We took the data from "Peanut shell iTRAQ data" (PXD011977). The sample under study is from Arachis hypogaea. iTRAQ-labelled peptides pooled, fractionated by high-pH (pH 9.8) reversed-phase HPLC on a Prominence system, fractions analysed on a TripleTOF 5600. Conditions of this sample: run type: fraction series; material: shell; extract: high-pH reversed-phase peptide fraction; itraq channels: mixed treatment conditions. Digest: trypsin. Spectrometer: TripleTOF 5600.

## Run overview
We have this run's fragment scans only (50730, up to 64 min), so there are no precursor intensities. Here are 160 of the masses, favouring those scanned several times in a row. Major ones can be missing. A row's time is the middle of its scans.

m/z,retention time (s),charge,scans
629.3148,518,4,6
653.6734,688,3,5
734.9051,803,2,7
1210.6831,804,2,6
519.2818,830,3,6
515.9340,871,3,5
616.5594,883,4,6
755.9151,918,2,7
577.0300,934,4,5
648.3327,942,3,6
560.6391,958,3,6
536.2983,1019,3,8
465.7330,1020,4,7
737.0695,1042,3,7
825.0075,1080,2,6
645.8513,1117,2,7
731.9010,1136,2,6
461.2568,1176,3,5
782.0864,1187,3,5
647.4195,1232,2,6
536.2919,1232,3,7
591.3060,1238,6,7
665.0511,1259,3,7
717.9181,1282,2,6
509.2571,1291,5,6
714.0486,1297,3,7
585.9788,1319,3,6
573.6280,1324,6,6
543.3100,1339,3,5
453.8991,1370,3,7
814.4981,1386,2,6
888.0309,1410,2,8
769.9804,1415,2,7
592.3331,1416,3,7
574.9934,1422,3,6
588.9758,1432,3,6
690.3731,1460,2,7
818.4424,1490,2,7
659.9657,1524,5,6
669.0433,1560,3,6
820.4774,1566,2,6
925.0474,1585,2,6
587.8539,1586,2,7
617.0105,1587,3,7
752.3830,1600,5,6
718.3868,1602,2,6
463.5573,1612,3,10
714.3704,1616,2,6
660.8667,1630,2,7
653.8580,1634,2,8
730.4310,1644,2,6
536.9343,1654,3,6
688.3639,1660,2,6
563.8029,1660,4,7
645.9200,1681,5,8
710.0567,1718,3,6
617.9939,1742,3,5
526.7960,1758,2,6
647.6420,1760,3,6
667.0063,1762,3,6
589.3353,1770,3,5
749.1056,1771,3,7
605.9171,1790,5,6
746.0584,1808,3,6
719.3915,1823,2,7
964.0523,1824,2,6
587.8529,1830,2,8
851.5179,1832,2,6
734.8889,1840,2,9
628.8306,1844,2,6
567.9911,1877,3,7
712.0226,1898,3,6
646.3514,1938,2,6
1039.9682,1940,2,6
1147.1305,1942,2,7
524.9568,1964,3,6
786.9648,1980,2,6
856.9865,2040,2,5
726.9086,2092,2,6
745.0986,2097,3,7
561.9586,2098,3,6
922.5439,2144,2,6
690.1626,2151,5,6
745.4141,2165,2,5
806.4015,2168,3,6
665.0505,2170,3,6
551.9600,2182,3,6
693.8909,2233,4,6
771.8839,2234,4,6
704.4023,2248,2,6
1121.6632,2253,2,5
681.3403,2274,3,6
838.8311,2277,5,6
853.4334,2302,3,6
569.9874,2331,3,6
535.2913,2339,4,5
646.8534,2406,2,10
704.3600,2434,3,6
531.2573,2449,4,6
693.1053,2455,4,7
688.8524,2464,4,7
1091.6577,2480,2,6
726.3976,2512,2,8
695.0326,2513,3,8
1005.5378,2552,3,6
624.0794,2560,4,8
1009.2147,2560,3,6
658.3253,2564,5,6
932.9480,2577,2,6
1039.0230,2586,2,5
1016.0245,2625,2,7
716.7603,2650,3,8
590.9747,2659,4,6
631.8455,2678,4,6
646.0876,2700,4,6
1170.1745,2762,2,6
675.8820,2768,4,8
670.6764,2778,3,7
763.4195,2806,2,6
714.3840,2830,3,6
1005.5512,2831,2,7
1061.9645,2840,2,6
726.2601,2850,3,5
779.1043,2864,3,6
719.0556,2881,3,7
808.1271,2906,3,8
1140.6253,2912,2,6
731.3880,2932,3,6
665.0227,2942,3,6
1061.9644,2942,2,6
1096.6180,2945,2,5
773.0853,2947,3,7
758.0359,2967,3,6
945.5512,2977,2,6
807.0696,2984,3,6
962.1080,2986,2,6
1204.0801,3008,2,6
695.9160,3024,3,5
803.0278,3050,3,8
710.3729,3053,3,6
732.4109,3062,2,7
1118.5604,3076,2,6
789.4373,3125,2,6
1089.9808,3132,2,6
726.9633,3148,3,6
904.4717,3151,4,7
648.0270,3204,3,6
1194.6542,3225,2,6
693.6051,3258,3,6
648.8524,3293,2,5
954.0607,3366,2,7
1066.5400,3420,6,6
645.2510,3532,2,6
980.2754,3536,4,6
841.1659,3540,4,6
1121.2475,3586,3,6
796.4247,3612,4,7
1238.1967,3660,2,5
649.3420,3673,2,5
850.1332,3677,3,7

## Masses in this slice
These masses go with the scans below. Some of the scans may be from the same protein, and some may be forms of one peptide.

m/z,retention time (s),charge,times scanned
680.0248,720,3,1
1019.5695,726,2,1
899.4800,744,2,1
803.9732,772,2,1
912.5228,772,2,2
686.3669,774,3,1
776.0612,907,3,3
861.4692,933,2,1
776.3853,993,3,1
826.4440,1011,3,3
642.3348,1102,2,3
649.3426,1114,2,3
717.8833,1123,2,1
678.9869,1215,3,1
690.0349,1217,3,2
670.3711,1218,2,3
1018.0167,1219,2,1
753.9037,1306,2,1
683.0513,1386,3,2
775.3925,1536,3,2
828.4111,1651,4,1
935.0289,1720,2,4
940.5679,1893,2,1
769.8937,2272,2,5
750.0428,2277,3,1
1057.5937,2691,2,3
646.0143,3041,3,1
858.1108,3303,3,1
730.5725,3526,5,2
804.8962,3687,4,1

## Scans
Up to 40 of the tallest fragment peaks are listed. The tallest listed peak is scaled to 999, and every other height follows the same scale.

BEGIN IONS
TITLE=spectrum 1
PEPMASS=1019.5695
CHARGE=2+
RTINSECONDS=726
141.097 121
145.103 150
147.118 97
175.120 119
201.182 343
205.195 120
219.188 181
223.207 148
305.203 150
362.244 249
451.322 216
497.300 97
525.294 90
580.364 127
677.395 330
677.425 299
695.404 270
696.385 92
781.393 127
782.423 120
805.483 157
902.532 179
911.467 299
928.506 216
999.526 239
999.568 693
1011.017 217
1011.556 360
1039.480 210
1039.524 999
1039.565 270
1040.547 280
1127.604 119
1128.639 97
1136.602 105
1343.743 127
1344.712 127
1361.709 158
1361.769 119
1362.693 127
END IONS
Hits:
* (+304.21)-GYGLSEQPPQPEK(+304.21), probability 99%
Fragment annotation: 451.322 (y1), 497.300 (a2), 525.294 (b2), 580.364 (y2), 677.395 (b4-18), 677.425 (y3), 695.404 (b4), 782.423 (b5), 805.483 (y4), 902.532 (y5), 911.467 (b6), 999.568 (y6), 1039.524 (b7), 1136.602 (b8), 1343.743 (y9), 1361.709 (b10)

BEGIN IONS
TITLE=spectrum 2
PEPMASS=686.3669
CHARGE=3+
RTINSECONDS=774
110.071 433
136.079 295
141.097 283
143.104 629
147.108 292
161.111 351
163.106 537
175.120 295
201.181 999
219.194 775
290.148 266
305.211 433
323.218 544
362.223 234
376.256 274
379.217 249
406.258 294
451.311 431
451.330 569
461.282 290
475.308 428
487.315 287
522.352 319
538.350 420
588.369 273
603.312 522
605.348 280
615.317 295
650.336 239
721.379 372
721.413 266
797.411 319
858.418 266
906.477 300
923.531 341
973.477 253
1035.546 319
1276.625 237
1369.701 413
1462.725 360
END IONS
Hits:
* (+304.21)-TSIDGQEVGSIQSK(+304.21), probability 99%
Fragment annotation: 305.211 (intact tag), 406.258 (b1), 451.311 (y1), 538.350 (y2), 588.369 (b3-18), 721.413 (b4), 906.477 (b6), 923.531 (y6), 1035.546 (b7)

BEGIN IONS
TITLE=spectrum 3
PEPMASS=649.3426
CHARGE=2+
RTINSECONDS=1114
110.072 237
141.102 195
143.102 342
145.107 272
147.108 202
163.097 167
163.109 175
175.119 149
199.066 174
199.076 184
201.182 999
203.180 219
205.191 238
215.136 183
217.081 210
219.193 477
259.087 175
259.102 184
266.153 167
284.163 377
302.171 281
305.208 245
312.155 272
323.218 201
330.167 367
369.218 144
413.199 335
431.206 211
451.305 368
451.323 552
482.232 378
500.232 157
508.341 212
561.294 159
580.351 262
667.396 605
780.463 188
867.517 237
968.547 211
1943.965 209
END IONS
Hits:
* (+42.01)-SSLTSLSEK(+304.21), probability 99%
Fragment annotation: 217.081 (b2), 302.171 (a3), 312.155 (b3-18), 330.167 (b3), 413.199 (b4-18), 431.206 (b4), 451.323 (y1), 500.232 (b5-18), 580.351 (y2), 667.396 (y3), 780.463 (y4), 867.517 (y5), 968.547 (y6)

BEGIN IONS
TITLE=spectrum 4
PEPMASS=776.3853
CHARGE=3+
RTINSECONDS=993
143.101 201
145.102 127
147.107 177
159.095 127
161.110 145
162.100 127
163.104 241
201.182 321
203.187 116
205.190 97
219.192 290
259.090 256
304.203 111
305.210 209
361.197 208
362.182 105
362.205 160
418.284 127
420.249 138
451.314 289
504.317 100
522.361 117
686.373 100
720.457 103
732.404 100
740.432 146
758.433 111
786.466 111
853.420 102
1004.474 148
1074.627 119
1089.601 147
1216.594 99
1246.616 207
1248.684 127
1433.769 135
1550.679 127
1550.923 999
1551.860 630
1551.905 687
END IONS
Hits:
* (+304.21)-EDFGGGHPDPNLTYAK(+304.21) as its M+1 isotope, probability 35%
* (+304.21)-EDFGGGHPDPN(+0.98)LTYAK(+304.21), probability 20%
* something unlisted, probability 45%
Deamidation and a 13C precursor both add about 1 Da.
Fragment annotation for the leading candidate: 305.210 (intact tag), 451.314 (y1), 522.361 (y2), 786.466 (y4), 1004.474 (b7)

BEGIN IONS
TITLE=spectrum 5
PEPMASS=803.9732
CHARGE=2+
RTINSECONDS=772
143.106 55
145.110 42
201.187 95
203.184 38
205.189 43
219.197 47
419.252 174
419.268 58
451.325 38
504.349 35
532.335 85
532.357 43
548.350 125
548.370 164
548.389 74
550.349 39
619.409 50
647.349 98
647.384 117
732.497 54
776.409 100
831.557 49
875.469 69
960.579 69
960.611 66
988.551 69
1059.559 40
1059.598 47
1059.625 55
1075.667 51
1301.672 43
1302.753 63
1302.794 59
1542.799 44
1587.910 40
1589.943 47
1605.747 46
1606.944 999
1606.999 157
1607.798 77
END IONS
Hits:
* (+304.21)-NIN(+0.98)EVLAPK(+304.21), probability 98%
Fragment annotation: 419.252 (b1), 451.325 (y1), 504.349 (a2), 532.335 (b2), 548.370 (y2), 619.409 (y3), 732.497 (y4), 776.409 (b4), 831.557 (y5), 875.469 (b5), 960.611 (y6), 988.551 (b6), 1059.598 (b7)

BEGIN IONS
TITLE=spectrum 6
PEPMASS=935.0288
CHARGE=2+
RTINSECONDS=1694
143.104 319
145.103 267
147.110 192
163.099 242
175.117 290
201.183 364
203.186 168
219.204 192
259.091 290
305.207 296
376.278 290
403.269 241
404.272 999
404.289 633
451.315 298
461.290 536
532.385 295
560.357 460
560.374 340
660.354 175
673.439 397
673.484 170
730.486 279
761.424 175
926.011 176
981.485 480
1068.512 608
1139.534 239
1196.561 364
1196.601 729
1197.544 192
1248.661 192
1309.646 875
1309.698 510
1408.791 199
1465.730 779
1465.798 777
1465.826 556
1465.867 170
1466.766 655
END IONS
Hits:
* (+304.21)-VGVLGASGYTGSEVLR, probability 99%
Fragment annotation: 175.117 (y1), 404.289 (b1), 532.385 (a3), 560.374 (b3), 660.354 (y6), 730.486 (b5), 761.424 (y7), 926.011 (precursor-18^2), 981.485 (y9), 1068.512 (y10), 1196.601 (y12), 1309.698 (y13), 1465.798 (y15)

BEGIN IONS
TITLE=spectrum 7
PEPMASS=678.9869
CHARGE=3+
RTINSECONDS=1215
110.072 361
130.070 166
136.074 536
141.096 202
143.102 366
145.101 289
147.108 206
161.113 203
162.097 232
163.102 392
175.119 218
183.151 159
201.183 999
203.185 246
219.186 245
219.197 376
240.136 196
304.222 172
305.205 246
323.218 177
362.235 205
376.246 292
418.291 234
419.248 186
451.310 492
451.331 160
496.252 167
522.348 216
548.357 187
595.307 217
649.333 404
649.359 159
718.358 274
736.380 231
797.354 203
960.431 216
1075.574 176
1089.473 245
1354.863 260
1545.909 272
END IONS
Hits:
* (+304.21)-GATDSPIEYSDVSAYR, probability 90%
Fragment annotation: 136.074 (immonium Y), 175.119 (y1), 362.235 (b1), 496.252 (y4), 649.333 (b4), 718.358 (b5-18), 736.380 (b5), 960.431 (y8), 1075.574 (b8), 1089.473 (y9)

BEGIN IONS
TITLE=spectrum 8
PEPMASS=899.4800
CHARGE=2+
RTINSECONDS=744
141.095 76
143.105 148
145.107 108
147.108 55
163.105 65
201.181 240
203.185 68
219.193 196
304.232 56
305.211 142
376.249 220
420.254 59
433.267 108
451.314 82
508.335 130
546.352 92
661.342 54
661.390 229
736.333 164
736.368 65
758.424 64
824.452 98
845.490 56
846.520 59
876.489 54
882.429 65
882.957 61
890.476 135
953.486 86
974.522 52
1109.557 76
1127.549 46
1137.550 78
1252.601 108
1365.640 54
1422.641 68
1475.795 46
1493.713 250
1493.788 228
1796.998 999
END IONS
Hits:
* (+304.21)-AGIDYESSYGK(+304.21), probability 99%
Fragment annotation: 305.211 (intact tag), 376.249 (b1), 433.267 (b2), 451.314 (y1), 508.335 (y2), 546.352 (b3), 661.390 (b4), 758.424 (y4), 824.452 (b5), 890.476 (precursor-18^2), 953.486 (b6), 974.522 (y6), 1109.557 (b8-18), 1127.549 (b8), 1252.601 (y8)

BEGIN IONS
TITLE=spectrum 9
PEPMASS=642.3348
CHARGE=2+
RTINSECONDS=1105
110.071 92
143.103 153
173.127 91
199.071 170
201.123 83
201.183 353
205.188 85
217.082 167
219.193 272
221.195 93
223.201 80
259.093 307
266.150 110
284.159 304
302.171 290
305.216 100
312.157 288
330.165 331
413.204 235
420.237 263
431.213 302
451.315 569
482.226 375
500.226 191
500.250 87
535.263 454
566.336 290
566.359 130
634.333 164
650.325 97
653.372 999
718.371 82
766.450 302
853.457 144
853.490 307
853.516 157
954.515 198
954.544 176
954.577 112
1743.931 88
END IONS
Hits:
* (+42.01)-SSLTSLSDK(+304.21), probability 99%
Fragment annotation: 173.127 (int SL-28), 199.071 (b2-18), 201.123 (int SL), 217.082 (b2), 302.171 (a3), 312.157 (b3-18), 330.165 (b3), 413.204 (b4-18), 431.213 (b4), 451.315 (y1), 500.226 (b5-18), 566.336 (y2), 653.372 (y3), 718.371 (b7), 766.450 (y4), 853.490 (y5), 954.544 (y6)

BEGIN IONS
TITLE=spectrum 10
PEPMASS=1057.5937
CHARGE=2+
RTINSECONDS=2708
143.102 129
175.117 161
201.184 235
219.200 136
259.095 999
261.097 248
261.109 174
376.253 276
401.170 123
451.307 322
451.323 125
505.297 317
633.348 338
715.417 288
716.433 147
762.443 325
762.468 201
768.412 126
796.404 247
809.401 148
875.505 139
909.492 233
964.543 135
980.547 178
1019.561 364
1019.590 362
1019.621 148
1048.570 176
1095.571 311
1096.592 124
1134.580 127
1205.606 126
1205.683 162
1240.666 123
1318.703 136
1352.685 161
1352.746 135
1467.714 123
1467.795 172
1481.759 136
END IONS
Hits:
* (+304.21)-AEQYLADSGIPYTIIR, probability 99%
Fragment annotation: 175.117 (y1), 376.253 (b1), 505.297 (b2), 633.348 (b3), 762.443 (y6), 768.412 (a4), 796.404 (b4), 909.492 (b5), 980.547 (b6), 1019.590 (y9), 1048.570 (precursor-18^2), 1095.571 (b7), 1352.685 (b10)

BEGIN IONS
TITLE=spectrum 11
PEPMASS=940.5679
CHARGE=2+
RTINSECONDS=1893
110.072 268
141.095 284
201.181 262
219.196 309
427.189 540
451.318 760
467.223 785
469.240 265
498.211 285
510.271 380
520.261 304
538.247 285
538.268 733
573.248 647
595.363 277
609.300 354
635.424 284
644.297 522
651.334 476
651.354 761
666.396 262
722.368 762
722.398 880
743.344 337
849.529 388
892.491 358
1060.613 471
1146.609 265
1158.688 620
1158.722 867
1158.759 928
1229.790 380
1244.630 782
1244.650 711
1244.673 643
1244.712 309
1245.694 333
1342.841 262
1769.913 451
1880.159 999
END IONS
Hits:
* LSHEALAPLVDVALK(+304.21), probability 99%
Fragment annotation: 110.072 (immonium H), 451.318 (y1), 467.223 (b4), 520.261 (b5-18), 538.268 (b5), 651.354 (b6), 849.529 (y5), 1146.609 (b11), 1158.722 (y8), 1229.790 (y9), 1245.694 (b12), 1342.841 (y10)

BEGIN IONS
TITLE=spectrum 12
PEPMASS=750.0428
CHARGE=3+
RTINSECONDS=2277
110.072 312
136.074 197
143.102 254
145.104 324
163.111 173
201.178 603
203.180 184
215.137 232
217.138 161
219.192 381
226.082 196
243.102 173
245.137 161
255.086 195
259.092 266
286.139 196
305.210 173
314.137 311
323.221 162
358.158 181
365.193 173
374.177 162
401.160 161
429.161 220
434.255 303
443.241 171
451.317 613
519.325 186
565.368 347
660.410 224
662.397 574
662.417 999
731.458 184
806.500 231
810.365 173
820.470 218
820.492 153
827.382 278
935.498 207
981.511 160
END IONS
Hits:
* NQADVDAIMLEIDGTPNK(+304.21), probability 90%
Fragment annotation: 226.082 (b2-17), 286.139 (int ADV), 358.158 (int EID), 374.177 (int MLE), 451.317 (y1), 565.368 (y2), 662.417 (y3), 810.365 (b8-17), 820.492 (y5), 827.382 (b8), 935.498 (y6)

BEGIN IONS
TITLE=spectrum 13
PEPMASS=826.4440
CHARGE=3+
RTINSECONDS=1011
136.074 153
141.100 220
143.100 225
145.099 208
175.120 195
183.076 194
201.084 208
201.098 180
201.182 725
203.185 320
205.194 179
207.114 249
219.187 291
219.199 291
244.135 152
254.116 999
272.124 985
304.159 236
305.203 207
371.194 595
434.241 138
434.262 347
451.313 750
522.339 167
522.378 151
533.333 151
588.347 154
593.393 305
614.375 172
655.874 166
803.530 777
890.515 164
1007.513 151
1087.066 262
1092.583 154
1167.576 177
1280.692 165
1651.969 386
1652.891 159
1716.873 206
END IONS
Hits:
* (+304.21)-EVTK(+304.21)EDYNEFYK(+304.21), probability 99%
Fragment annotation: 136.074 (immonium Y), 434.262 (b1), 451.313 (y1), 533.333 (b2), 614.375 (y2), 655.874 (b6^2), 1167.576 (y6), 1716.873 (b9)

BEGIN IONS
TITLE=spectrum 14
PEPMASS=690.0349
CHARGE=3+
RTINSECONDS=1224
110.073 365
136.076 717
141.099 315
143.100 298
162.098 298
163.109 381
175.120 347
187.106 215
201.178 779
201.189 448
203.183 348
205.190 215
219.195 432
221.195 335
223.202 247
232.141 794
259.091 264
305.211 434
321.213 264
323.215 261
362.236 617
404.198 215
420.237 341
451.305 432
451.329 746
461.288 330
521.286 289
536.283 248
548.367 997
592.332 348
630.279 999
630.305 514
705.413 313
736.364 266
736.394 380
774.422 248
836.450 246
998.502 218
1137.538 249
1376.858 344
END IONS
Hits:
* (+304.21)-DTALSIDSNDAIPK(+304.21), probability 90%
Fragment annotation: 305.211 (intact tag), 420.237 (b1), 521.286 (b2), 548.367 (y2), 592.332 (b3), 705.413 (b4), 774.422 (y12^2)

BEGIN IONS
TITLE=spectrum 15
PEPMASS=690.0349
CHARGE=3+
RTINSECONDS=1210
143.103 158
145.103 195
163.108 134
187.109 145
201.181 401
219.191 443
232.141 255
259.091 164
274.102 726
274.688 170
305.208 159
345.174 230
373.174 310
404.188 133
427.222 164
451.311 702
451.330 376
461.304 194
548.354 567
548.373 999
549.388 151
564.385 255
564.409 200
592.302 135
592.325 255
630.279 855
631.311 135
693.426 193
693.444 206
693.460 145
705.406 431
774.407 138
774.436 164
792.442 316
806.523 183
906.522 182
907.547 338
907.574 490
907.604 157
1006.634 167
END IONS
Same precursor as scan 14 and at about the same time. Shared peaks include that scan's b3, b4, y2 and y12^2.
Hits:
* (+304.21)-DTALSIDSNDAIPK(+304.21), probability 90%
Fragment annotation: 274.688 (y2^2), 451.311 (y1), 548.373 (y2), 592.325 (b3), 705.406 (b4), 774.436 (y12^2), 792.442 (b5)

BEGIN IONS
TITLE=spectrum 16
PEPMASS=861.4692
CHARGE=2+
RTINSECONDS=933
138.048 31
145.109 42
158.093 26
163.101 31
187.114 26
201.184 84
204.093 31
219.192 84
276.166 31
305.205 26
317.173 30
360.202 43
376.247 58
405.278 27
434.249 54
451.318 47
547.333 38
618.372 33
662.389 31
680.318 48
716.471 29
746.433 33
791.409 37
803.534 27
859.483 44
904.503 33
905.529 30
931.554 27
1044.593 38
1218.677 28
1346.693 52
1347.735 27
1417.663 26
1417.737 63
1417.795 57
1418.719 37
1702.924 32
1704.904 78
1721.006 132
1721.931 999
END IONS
Hits:
* (+304.21)-AQNAELISVSETR, probability 90%
Fragment annotation: 158.093 (y1-17), 276.166 (y2), 376.247 (b1), 904.503 (y8), 1044.593 (b7), 1346.693 (y12), 1721.931 (precursor)

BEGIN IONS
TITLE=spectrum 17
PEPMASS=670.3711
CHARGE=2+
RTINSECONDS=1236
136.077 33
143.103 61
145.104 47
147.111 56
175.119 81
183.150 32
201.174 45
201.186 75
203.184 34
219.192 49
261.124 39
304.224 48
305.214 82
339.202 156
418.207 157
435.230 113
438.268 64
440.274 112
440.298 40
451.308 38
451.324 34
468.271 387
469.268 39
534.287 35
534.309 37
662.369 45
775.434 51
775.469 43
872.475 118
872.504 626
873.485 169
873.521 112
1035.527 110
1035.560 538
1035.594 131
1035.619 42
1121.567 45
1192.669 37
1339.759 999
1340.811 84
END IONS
Hits:
* (+304.21)-YPLQVPYR, probability 99%
Fragment annotation: 136.077 (immonium Y), 175.119 (y1), 305.214 (intact tag), 339.202 (int PLQ), 418.207 (y3-17), 435.230 (y3), 438.268 (int PLQV), 440.274 (a1), 468.271 (b1), 534.309 (y4), 662.369 (y5), 775.434 (y6), 872.504 (y7)

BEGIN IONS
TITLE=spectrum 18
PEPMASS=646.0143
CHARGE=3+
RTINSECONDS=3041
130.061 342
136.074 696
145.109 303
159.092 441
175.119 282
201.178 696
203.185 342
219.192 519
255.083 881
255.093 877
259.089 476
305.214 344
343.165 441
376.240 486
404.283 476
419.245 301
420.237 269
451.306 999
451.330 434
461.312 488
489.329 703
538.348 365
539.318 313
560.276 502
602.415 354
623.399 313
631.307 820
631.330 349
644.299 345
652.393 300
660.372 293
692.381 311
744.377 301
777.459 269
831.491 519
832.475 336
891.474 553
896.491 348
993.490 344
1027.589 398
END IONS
Hits:
* (+304.21)-AIINDLTFIAEQQR, probability 99%
Fragment annotation: 175.119 (y1), 489.329 (b2), 560.276 (y4), 602.415 (b3), 631.307 (y5), 831.491 (b5), 891.474 (y7), 1027.589 (b7-18)

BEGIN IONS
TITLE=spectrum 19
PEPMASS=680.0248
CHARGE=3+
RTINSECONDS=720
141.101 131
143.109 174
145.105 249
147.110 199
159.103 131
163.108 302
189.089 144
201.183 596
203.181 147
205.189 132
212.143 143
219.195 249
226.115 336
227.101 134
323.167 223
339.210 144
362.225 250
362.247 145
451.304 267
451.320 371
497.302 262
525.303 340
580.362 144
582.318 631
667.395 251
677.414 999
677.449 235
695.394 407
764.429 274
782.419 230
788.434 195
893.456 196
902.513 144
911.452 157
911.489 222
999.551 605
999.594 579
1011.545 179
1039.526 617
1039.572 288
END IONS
The same neutral mass as scan 1, in a different charge state and at about the same time. The peaks in common include that scan's b2, b4, b5, b7, y1, y2, y3 and y5.
Hits:
* (+304.21)-GYGLSEQPPQPEK(+304.21), probability 99%
Fragment annotation: 227.101 (int PE), 339.210 (y3^2), 451.320 (y1), 497.302 (a2), 525.303 (b2), 580.362 (y2), 582.318 (b3), 677.414 (y3), 695.394 (b4), 764.429 (b5-18), 782.419 (b5), 788.434 (y4-17), 893.456 (b6-18), 902.513 (y5), 911.489 (b6), 999.594 (y6), 1011.545 (a7), 1039.526 (b7)

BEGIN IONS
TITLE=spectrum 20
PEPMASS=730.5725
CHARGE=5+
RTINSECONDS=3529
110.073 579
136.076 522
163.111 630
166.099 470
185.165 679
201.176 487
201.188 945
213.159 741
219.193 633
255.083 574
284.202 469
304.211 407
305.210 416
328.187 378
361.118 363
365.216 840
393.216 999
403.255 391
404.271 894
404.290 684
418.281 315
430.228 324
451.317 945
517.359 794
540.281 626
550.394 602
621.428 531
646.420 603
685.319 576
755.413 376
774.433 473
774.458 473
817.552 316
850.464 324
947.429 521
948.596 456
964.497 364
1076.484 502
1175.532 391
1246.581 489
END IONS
Hits:
* (+304.21)-VLEQLNVFAHEDIDAAAEAMNDMPIRK(+304.21), probability 90%
Fragment annotation: 110.073 (immonium H), 304.211 (y2^2), 305.210 (intact tag), 361.118 (int MND), 404.271 (b1), 451.317 (y1), 517.359 (b2), 646.420 (b3), 774.458 (b4), 817.552 (y4), 850.464 (b12^2), 948.596 (y5), 964.497 (b14^2)

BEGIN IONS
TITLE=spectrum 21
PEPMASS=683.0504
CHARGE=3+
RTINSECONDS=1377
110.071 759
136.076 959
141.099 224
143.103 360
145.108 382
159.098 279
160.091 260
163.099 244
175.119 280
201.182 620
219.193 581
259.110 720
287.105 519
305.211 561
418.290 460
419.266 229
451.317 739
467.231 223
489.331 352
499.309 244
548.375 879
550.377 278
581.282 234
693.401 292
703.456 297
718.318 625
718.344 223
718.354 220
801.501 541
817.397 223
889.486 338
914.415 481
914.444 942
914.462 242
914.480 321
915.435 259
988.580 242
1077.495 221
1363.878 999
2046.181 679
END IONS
Hits:
* (+304.21)-REGLEHMVQLVK(+304.21), probability 60%
* something unlisted, probability 40%
Fragment annotation: 110.071 (immonium H), 305.211 (intact tag), 451.317 (y1), 550.377 (y2)

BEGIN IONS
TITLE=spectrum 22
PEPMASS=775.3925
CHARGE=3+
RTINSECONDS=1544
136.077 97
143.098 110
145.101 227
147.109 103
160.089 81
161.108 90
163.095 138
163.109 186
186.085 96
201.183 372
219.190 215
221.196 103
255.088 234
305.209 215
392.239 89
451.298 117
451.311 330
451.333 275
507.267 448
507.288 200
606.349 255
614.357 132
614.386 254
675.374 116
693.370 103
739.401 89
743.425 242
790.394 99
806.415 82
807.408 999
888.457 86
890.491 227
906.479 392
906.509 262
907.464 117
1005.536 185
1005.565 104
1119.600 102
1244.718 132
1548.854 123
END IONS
Hits:
* (+304.21)-SDVSNVVNADEFEYK(+304.21), probability 99%
Fragment annotation: 136.077 (immonium Y), 186.085 (int NA), 392.239 (b1), 451.311 (y1), 507.267 (b2), 606.349 (b3), 614.386 (y2), 675.374 (b4-18), 693.370 (b4), 743.425 (y3), 790.394 (b5-17), 807.408 (b5), 888.457 (b6-18), 890.491 (y4), 906.479 (b6), 1005.565 (b7), 1119.600 (b8)

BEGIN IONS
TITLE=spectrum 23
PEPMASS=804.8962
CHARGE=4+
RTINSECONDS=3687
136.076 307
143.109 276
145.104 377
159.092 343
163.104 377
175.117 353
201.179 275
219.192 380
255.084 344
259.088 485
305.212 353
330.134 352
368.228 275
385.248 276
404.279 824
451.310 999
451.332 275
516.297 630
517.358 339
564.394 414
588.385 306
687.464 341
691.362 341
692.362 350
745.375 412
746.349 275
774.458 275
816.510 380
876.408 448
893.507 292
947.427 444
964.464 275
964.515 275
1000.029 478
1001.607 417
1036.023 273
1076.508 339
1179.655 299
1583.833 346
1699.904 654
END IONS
Relative to scan 20, this peptide measures about 432.27 Da lighter. Recurring here: scan 20's b1, b2, b4 and b14^2.
Hits:
* (+304.21)-VLEQLNVFAHEDIDAAAEAMNDMPIR, probability 99%
Fragment annotation: 175.117 (y1), 305.212 (intact tag), 368.228 (y3-17), 385.248 (y3), 404.279 (b1), 516.297 (y4), 517.358 (b2), 745.375 (y6), 774.458 (b4), 876.408 (y7), 947.427 (y8), 964.515 (b14^2), 1000.029 (b15^2), 1001.607 (b6), 1076.508 (y9), 1699.904 (b12)

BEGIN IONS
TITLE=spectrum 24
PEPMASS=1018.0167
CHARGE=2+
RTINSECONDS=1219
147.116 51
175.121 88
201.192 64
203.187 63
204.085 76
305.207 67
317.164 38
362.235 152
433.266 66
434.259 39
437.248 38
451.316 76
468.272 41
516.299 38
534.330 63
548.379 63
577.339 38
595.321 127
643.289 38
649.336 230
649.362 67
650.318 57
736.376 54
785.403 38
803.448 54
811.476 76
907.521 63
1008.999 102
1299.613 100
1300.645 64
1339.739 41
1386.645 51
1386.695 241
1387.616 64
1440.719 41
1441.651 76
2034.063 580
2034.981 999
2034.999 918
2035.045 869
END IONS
Same neutral mass as scan 7, in a different charge state and at about the same time. Recurring here: that scan's b1, b4, b5 and y1.
Hits:
* (+304.21)-GATDSPIEYSDVSAYR, probability 90%
Fragment annotation: 175.121 (y1), 362.235 (b1), 433.266 (b2), 516.299 (b3-18), 595.321 (y5), 649.336 (b4), 650.318 (y11^2), 736.376 (b5), 1008.999 (precursor-18^2), 1299.613 (y11), 1386.645 (y12), 2034.981 (precursor)

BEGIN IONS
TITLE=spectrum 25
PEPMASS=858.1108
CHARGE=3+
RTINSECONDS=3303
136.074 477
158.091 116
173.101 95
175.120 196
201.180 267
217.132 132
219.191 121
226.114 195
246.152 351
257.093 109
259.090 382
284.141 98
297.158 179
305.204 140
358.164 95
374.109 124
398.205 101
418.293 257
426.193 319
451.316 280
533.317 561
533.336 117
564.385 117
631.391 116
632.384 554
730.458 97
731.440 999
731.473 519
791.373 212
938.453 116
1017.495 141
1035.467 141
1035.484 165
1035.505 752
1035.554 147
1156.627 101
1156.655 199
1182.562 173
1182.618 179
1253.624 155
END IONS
Hits:
* (+304.21)-LDVVPGAAEYAFPFSTLEDAR, probability 99%
Fragment annotation: 136.074 (immonium Y), 158.091 (y1-17), 175.120 (y1), 246.152 (y2), 418.293 (b1), 426.193 (int PGAAE), 533.317 (b2), 632.384 (b3), 731.473 (b4), 791.373 (y7), 938.453 (y8), 1017.495 (y9-18), 1035.505 (y9), 1156.655 (b9), 1182.562 (y10), 1253.624 (y11)

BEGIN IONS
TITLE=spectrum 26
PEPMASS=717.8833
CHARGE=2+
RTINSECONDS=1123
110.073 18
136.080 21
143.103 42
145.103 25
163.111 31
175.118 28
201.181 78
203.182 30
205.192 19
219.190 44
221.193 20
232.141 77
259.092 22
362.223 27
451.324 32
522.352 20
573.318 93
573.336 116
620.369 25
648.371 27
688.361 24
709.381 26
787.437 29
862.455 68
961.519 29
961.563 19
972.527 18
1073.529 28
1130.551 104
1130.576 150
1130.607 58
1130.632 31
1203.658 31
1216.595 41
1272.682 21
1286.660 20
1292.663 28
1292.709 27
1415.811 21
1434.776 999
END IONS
Hits:
* (+304.21)-GTNAVDVLEGR, probability 99%
Fragment annotation: 175.118 (y1), 232.141 (y2), 573.336 (y5), 620.369 (a4), 648.371 (b4), 688.361 (y6), 709.381 (precursor-17^2), 787.437 (y7), 862.455 (b6), 961.519 (b7), 972.527 (y9), 1203.658 (b9)

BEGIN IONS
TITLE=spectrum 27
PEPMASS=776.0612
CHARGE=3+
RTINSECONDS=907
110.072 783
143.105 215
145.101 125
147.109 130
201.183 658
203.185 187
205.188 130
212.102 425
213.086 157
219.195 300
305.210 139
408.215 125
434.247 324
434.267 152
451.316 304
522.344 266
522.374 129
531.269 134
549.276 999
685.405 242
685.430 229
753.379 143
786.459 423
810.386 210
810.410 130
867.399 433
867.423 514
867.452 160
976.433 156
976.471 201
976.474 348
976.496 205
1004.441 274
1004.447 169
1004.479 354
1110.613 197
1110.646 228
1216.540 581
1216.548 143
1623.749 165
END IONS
Hits:
* (+304.21)-EDFGGGHPDPNLTYAK(+304.21), probability 99%
Fragment annotation: 110.072 (immonium H), 212.102 (int PN), 213.086 (int PD), 305.210 (intact tag), 434.247 (b1), 451.316 (y1), 531.269 (b2-18), 549.276 (b2), 685.430 (y3), 753.379 (b4), 786.459 (y4), 810.386 (b5), 867.423 (b6), 976.474 (a7), 1004.479 (b7), 1110.646 (y7), 1216.548 (b9), 1623.749 (b13-18)

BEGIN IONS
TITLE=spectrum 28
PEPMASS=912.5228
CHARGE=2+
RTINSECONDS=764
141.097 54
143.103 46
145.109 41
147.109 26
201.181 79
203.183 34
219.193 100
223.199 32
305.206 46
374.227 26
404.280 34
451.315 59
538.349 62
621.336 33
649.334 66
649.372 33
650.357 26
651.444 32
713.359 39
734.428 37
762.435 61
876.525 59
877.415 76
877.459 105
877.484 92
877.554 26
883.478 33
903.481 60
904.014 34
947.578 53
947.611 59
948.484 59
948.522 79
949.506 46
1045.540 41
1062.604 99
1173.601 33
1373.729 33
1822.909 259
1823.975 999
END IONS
Hits:
* (+304.21)-SEQIDAPQLSK(+304.21), probability 99%
Fragment annotation: 451.315 (y1), 538.349 (y2), 649.334 (b3), 651.444 (y3), 734.428 (a4), 762.435 (b4), 877.459 (b5), 904.014 (precursor-17^2), 947.578 (y6), 948.484 (b6), 1045.540 (b7), 1062.604 (y7), 1173.601 (b8), 1373.729 (b10)

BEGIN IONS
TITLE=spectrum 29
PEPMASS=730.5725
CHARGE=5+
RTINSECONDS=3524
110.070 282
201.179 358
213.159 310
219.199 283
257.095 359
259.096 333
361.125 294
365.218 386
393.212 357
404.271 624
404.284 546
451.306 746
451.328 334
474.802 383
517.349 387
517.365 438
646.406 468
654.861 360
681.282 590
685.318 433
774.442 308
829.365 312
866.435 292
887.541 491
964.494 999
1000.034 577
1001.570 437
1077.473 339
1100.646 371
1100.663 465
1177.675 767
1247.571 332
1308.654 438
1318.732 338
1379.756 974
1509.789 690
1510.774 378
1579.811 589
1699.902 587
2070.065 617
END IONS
The same precursor as scan 20 and at about the same time. Recurring here: scan 20's b2, b3 and b14^2.
Hits:
* (+304.21)-VLEQLNVFAHEDIDAAAEAMNDMPIRK(+304.21), probability 99%
Fragment annotation: 110.070 (immonium H), 404.284 (b1), 474.802 (y5^2), 517.365 (b2), 646.406 (b3), 654.861 (y8^2), 887.541 (b5), 964.494 (b14^2), 1000.034 (b15^2), 1100.663 (b7), 1177.675 (y7), 1379.756 (y9), 1579.811 (y11), 1699.902 (b12), 2070.065 (b16)

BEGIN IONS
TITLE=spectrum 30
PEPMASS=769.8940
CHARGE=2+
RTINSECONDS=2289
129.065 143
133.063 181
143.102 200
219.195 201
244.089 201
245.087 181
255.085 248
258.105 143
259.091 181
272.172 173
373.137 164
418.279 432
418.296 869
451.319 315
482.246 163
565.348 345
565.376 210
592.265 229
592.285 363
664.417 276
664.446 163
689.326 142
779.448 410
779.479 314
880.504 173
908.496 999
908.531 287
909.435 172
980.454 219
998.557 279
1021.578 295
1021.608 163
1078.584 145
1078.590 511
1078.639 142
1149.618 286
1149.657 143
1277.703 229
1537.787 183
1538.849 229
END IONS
Hits:
* (+304.21)-IFVDELGAQEN, probability 99%
Fragment annotation: 129.065 (int GA), 133.063 (y1), 244.089 (y2-18), 373.137 (y3-17), 418.296 (b1), 565.376 (b2), 664.446 (b3), 779.448 (b4), 880.504 (a5), 908.496 (b5), 1021.578 (b6), 1078.590 (b7), 1149.657 (b8), 1277.703 (b9)

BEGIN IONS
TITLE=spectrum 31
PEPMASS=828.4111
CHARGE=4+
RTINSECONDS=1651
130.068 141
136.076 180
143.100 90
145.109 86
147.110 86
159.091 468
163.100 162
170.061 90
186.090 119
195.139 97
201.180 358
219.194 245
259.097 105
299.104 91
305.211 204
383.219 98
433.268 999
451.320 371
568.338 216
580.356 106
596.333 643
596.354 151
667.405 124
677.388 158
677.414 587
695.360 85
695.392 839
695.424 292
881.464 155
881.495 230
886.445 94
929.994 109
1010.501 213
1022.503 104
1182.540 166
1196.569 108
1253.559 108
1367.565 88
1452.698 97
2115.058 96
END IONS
Hits:
* (+304.21)-QYVWEGEANASSYTIREETDPEK(+304.21), probability 99%
Fragment annotation: 136.076 (immonium Y), 159.091 (immonium W), 305.211 (intact tag), 433.268 (b1), 451.320 (y1), 568.338 (a2), 580.356 (y2), 596.333 (b2), 667.405 (a3), 677.388 (b3-18), 677.414 (y3), 695.392 (b3), 881.495 (b4), 886.445 (y12^2), 1010.501 (b5), 1022.503 (y15^2), 1196.569 (b7), 1452.698 (b10), 2115.058 (y16)

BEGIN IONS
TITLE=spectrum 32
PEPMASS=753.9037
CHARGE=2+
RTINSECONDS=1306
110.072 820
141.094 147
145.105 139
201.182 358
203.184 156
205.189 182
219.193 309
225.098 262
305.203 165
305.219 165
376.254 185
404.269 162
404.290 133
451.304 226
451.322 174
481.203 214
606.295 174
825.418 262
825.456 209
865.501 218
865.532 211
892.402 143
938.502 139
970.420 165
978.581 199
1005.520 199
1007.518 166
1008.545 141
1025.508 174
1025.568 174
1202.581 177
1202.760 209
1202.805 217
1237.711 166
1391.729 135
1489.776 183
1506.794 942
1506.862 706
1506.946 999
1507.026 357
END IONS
Hits:
* (+304.21)-ATGAFILTASHN, probability 35%
* something unlisted, probability 65%
Fragment annotation: 110.072 (immonium H), 376.254 (b1), 865.501 (b6), 978.581 (b7), 1237.711 (b10)

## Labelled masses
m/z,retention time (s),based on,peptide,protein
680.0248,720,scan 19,(+304.21)-GYGLSEQPPQPEK(+304.21),AB hydrolase-1 domain-containing protein (A0A445A5E1)
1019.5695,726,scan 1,(+304.21)-GYGLSEQPPQPEK(+304.21),AB hydrolase-1 domain-containing protein (A0A445A5E1)
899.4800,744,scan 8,(+304.21)-AGIDYESSYGK(+304.21),Zinc finger CCCH domain-containing protein (A0A445AGQ0)
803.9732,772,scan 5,(+304.21)-NIN(+0.98)EVLAPK(+304.21),phosphopyruvate hydratase (A0A444X7E6)
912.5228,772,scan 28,(+304.21)-SEQIDAPQLSK(+304.21),Vesicle-fusing ATPase (A0A444ZWR3)
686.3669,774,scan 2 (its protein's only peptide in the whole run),(+304.21)-TSIDGQEVGSIQSK(+304.21),Chalcone isomerase domain-containing protein (A0A445CKL6) (rests on one peptide)
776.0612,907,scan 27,(+304.21)-EDFGGGHPDPNLTYAK(+304.21),"phosphoglucomutase (alpha-D-glucose-1,6-bisphosphate-dependent) (A0A444Z2W0)"
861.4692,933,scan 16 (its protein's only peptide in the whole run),(+304.21)-AQNAELISVSETR,NAB domain-containing protein (A0A445B641) (rests on one peptide)
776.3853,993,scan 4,(+304.21)-EDFGGGHPDPNLTYAK(+304.21) as its M+1 isotope (only a guess),"phosphoglucomutase (alpha-D-glucose-1,6-bisphosphate-dependent) (A0A444Z2W0), if the peptide is right"
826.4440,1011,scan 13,(+304.21)-EVTK(+304.21)EDYNEFYK(+304.21),Uncharacterized protein (A0A444YFP3)
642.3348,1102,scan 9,(+42.01)-SSLTSLSDK(+304.21),Enoyl reductase (ER) domain-containing protein (A0A445A6F4)
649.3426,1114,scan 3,(+42.01)-SSLTSLSEK(+304.21),a variant or close relative of Enoyl reductase (ER) domain-containing protein (A0A445A6F4)
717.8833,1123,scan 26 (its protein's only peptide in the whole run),(+304.21)-GTNAVDVLEGR,Dynamin-related protein 1C (A0A444ZU90) (rests on one peptide)
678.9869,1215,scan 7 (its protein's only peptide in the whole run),(+304.21)-GATDSPIEYSDVSAYR,CYRIA/CYRIB Rac1 binding domain-containing protein (A0A445CP64) (rests on one peptide)
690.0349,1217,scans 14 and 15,(+304.21)-DTALSIDSNDAIPK(+304.21),Zinc finger CCCH domain-containing protein (A0A445AGQ0)
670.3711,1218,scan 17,(+304.21)-YPLQVPYR,AB hydrolase-1 domain-containing protein (A0A445A5E1)
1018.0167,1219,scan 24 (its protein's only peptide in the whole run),(+304.21)-GATDSPIEYSDVSAYR,CYRIA/CYRIB Rac1 binding domain-containing protein (A0A445CP64) (rests on one peptide)
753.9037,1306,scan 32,(+304.21)-ATGAFILTASHN (only a guess),"phosphoglucomutase (alpha-D-glucose-1,6-bisphosphate-dependent) (A0A444Z2W0), if the peptide is right"
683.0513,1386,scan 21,(+304.21)-REGLEHMVQLVK(+304.21) (uncertain),"Enoyl reductase (ER) domain-containing protein (A0A445A6F4), if the peptide is right"
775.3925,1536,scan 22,(+304.21)-SDVSNVVNADEFEYK(+304.21),"phosphoglucomutase (alpha-D-glucose-1,6-bisphosphate-dependent) (A0A444Z2W0)"
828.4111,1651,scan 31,(+304.21)-QYVWEGEANASSYTIREETDPEK(+304.21),Uncharacterized protein (A0A444YFP3)
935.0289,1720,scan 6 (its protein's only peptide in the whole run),(+304.21)-VGVLGASGYTGSEVLR,Semialdehyde dehydrogenase NAD-binding domain-containing protein (A0A445B796) (rests on one peptide)
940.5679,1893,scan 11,LSHEALAPLVDVALK(+304.21),"phosphoglucomutase (alpha-D-glucose-1,6-bisphosphate-dependent) (A0A444Z2W0)"
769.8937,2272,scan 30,(+304.21)-IFVDELGAQEN,"phosphoglucomutase (alpha-D-glucose-1,6-bisphosphate-dependent) (A0A444Z2W0)"
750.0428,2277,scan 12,NQADVDAIMLEIDGTPNK(+304.21),phosphopyruvate hydratase (A0A444X7E6)
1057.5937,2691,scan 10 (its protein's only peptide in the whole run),(+304.21)-AEQYLADSGIPYTIIR,NAD(P)-binding domain-containing protein (A0A445DGI7) (rests on one peptide)
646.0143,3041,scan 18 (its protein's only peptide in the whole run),(+304.21)-AIINDLTFIAEQQR,CID domain-containing protein (A0A444XWR0) (rests on one peptide)
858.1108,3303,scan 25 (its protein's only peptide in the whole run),(+304.21)-LDVVPGAAEYAFPFSTLEDAR,demethylphylloquinone reductase (A0A445DSX7) (rests on one peptide)
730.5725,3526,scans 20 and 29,(+304.21)-VLEQLNVFAHEDIDAAAEAMNDMPIRK(+304.21),Vesicle-fusing ATPase (A0A444ZWR3)
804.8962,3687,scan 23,(+304.21)-VLEQLNVFAHEDIDAAAEAMNDMPIR,Vesicle-fusing ATPase (A0A444ZWR3)

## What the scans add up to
- Scans 1, 17 and 19: 2 peptides of AB hydrolase-1 domain-containing protein (Ahy_B03g066876, A0A445A5E1). These scans cover residues 62-74 and 224-231 of its 921 residues.
- Scans 3 and 9: 2 peptides of Enoyl reductase (ER) domain-containing protein (Ahy_B03g067317, A0A445A6F4) or of its close relatives. Scan 21 may belong here too.
- Scans 5 and 12: 2 peptides of phosphopyruvate hydratase (Ahy_B10g105156, A0A444X7E6). These scans cover residues 128-136 and 144-161 of its 490 residues.
- Scans 8, 14 and 15: 2 peptides of Zinc finger CCCH domain-containing protein (Ahy_B02g059375, A0A445AGQ0). These scans cover residues 97-110 and 128-138 of its 494 residues.
- Scans 11, 22, 27 and 30: 4 peptides of phosphoglucomutase (alpha-D-glucose-1,6-bisphosphate-dependent) (Ahy_A05g022320, A0A444Z2W0). These scans cover residues 241-251, 260-275, 483-497 and 551-565 of its 582 residues. Scans 4 and 32 may belong here too.
- Scans 13 and 31: 2 peptides of Uncharacterized protein (Ahy_B07g088881, A0A444YFP3). These scans cover residues 232-254 and 356-367 of its 789 residues.
- Scans 20, 23, 28 and 29: 3 peptides of Vesicle-fusing ATPase (Ahy_B03g063224, A0A444ZWR3). These scans cover residues 125-135 and 681-707 of its 748 residues.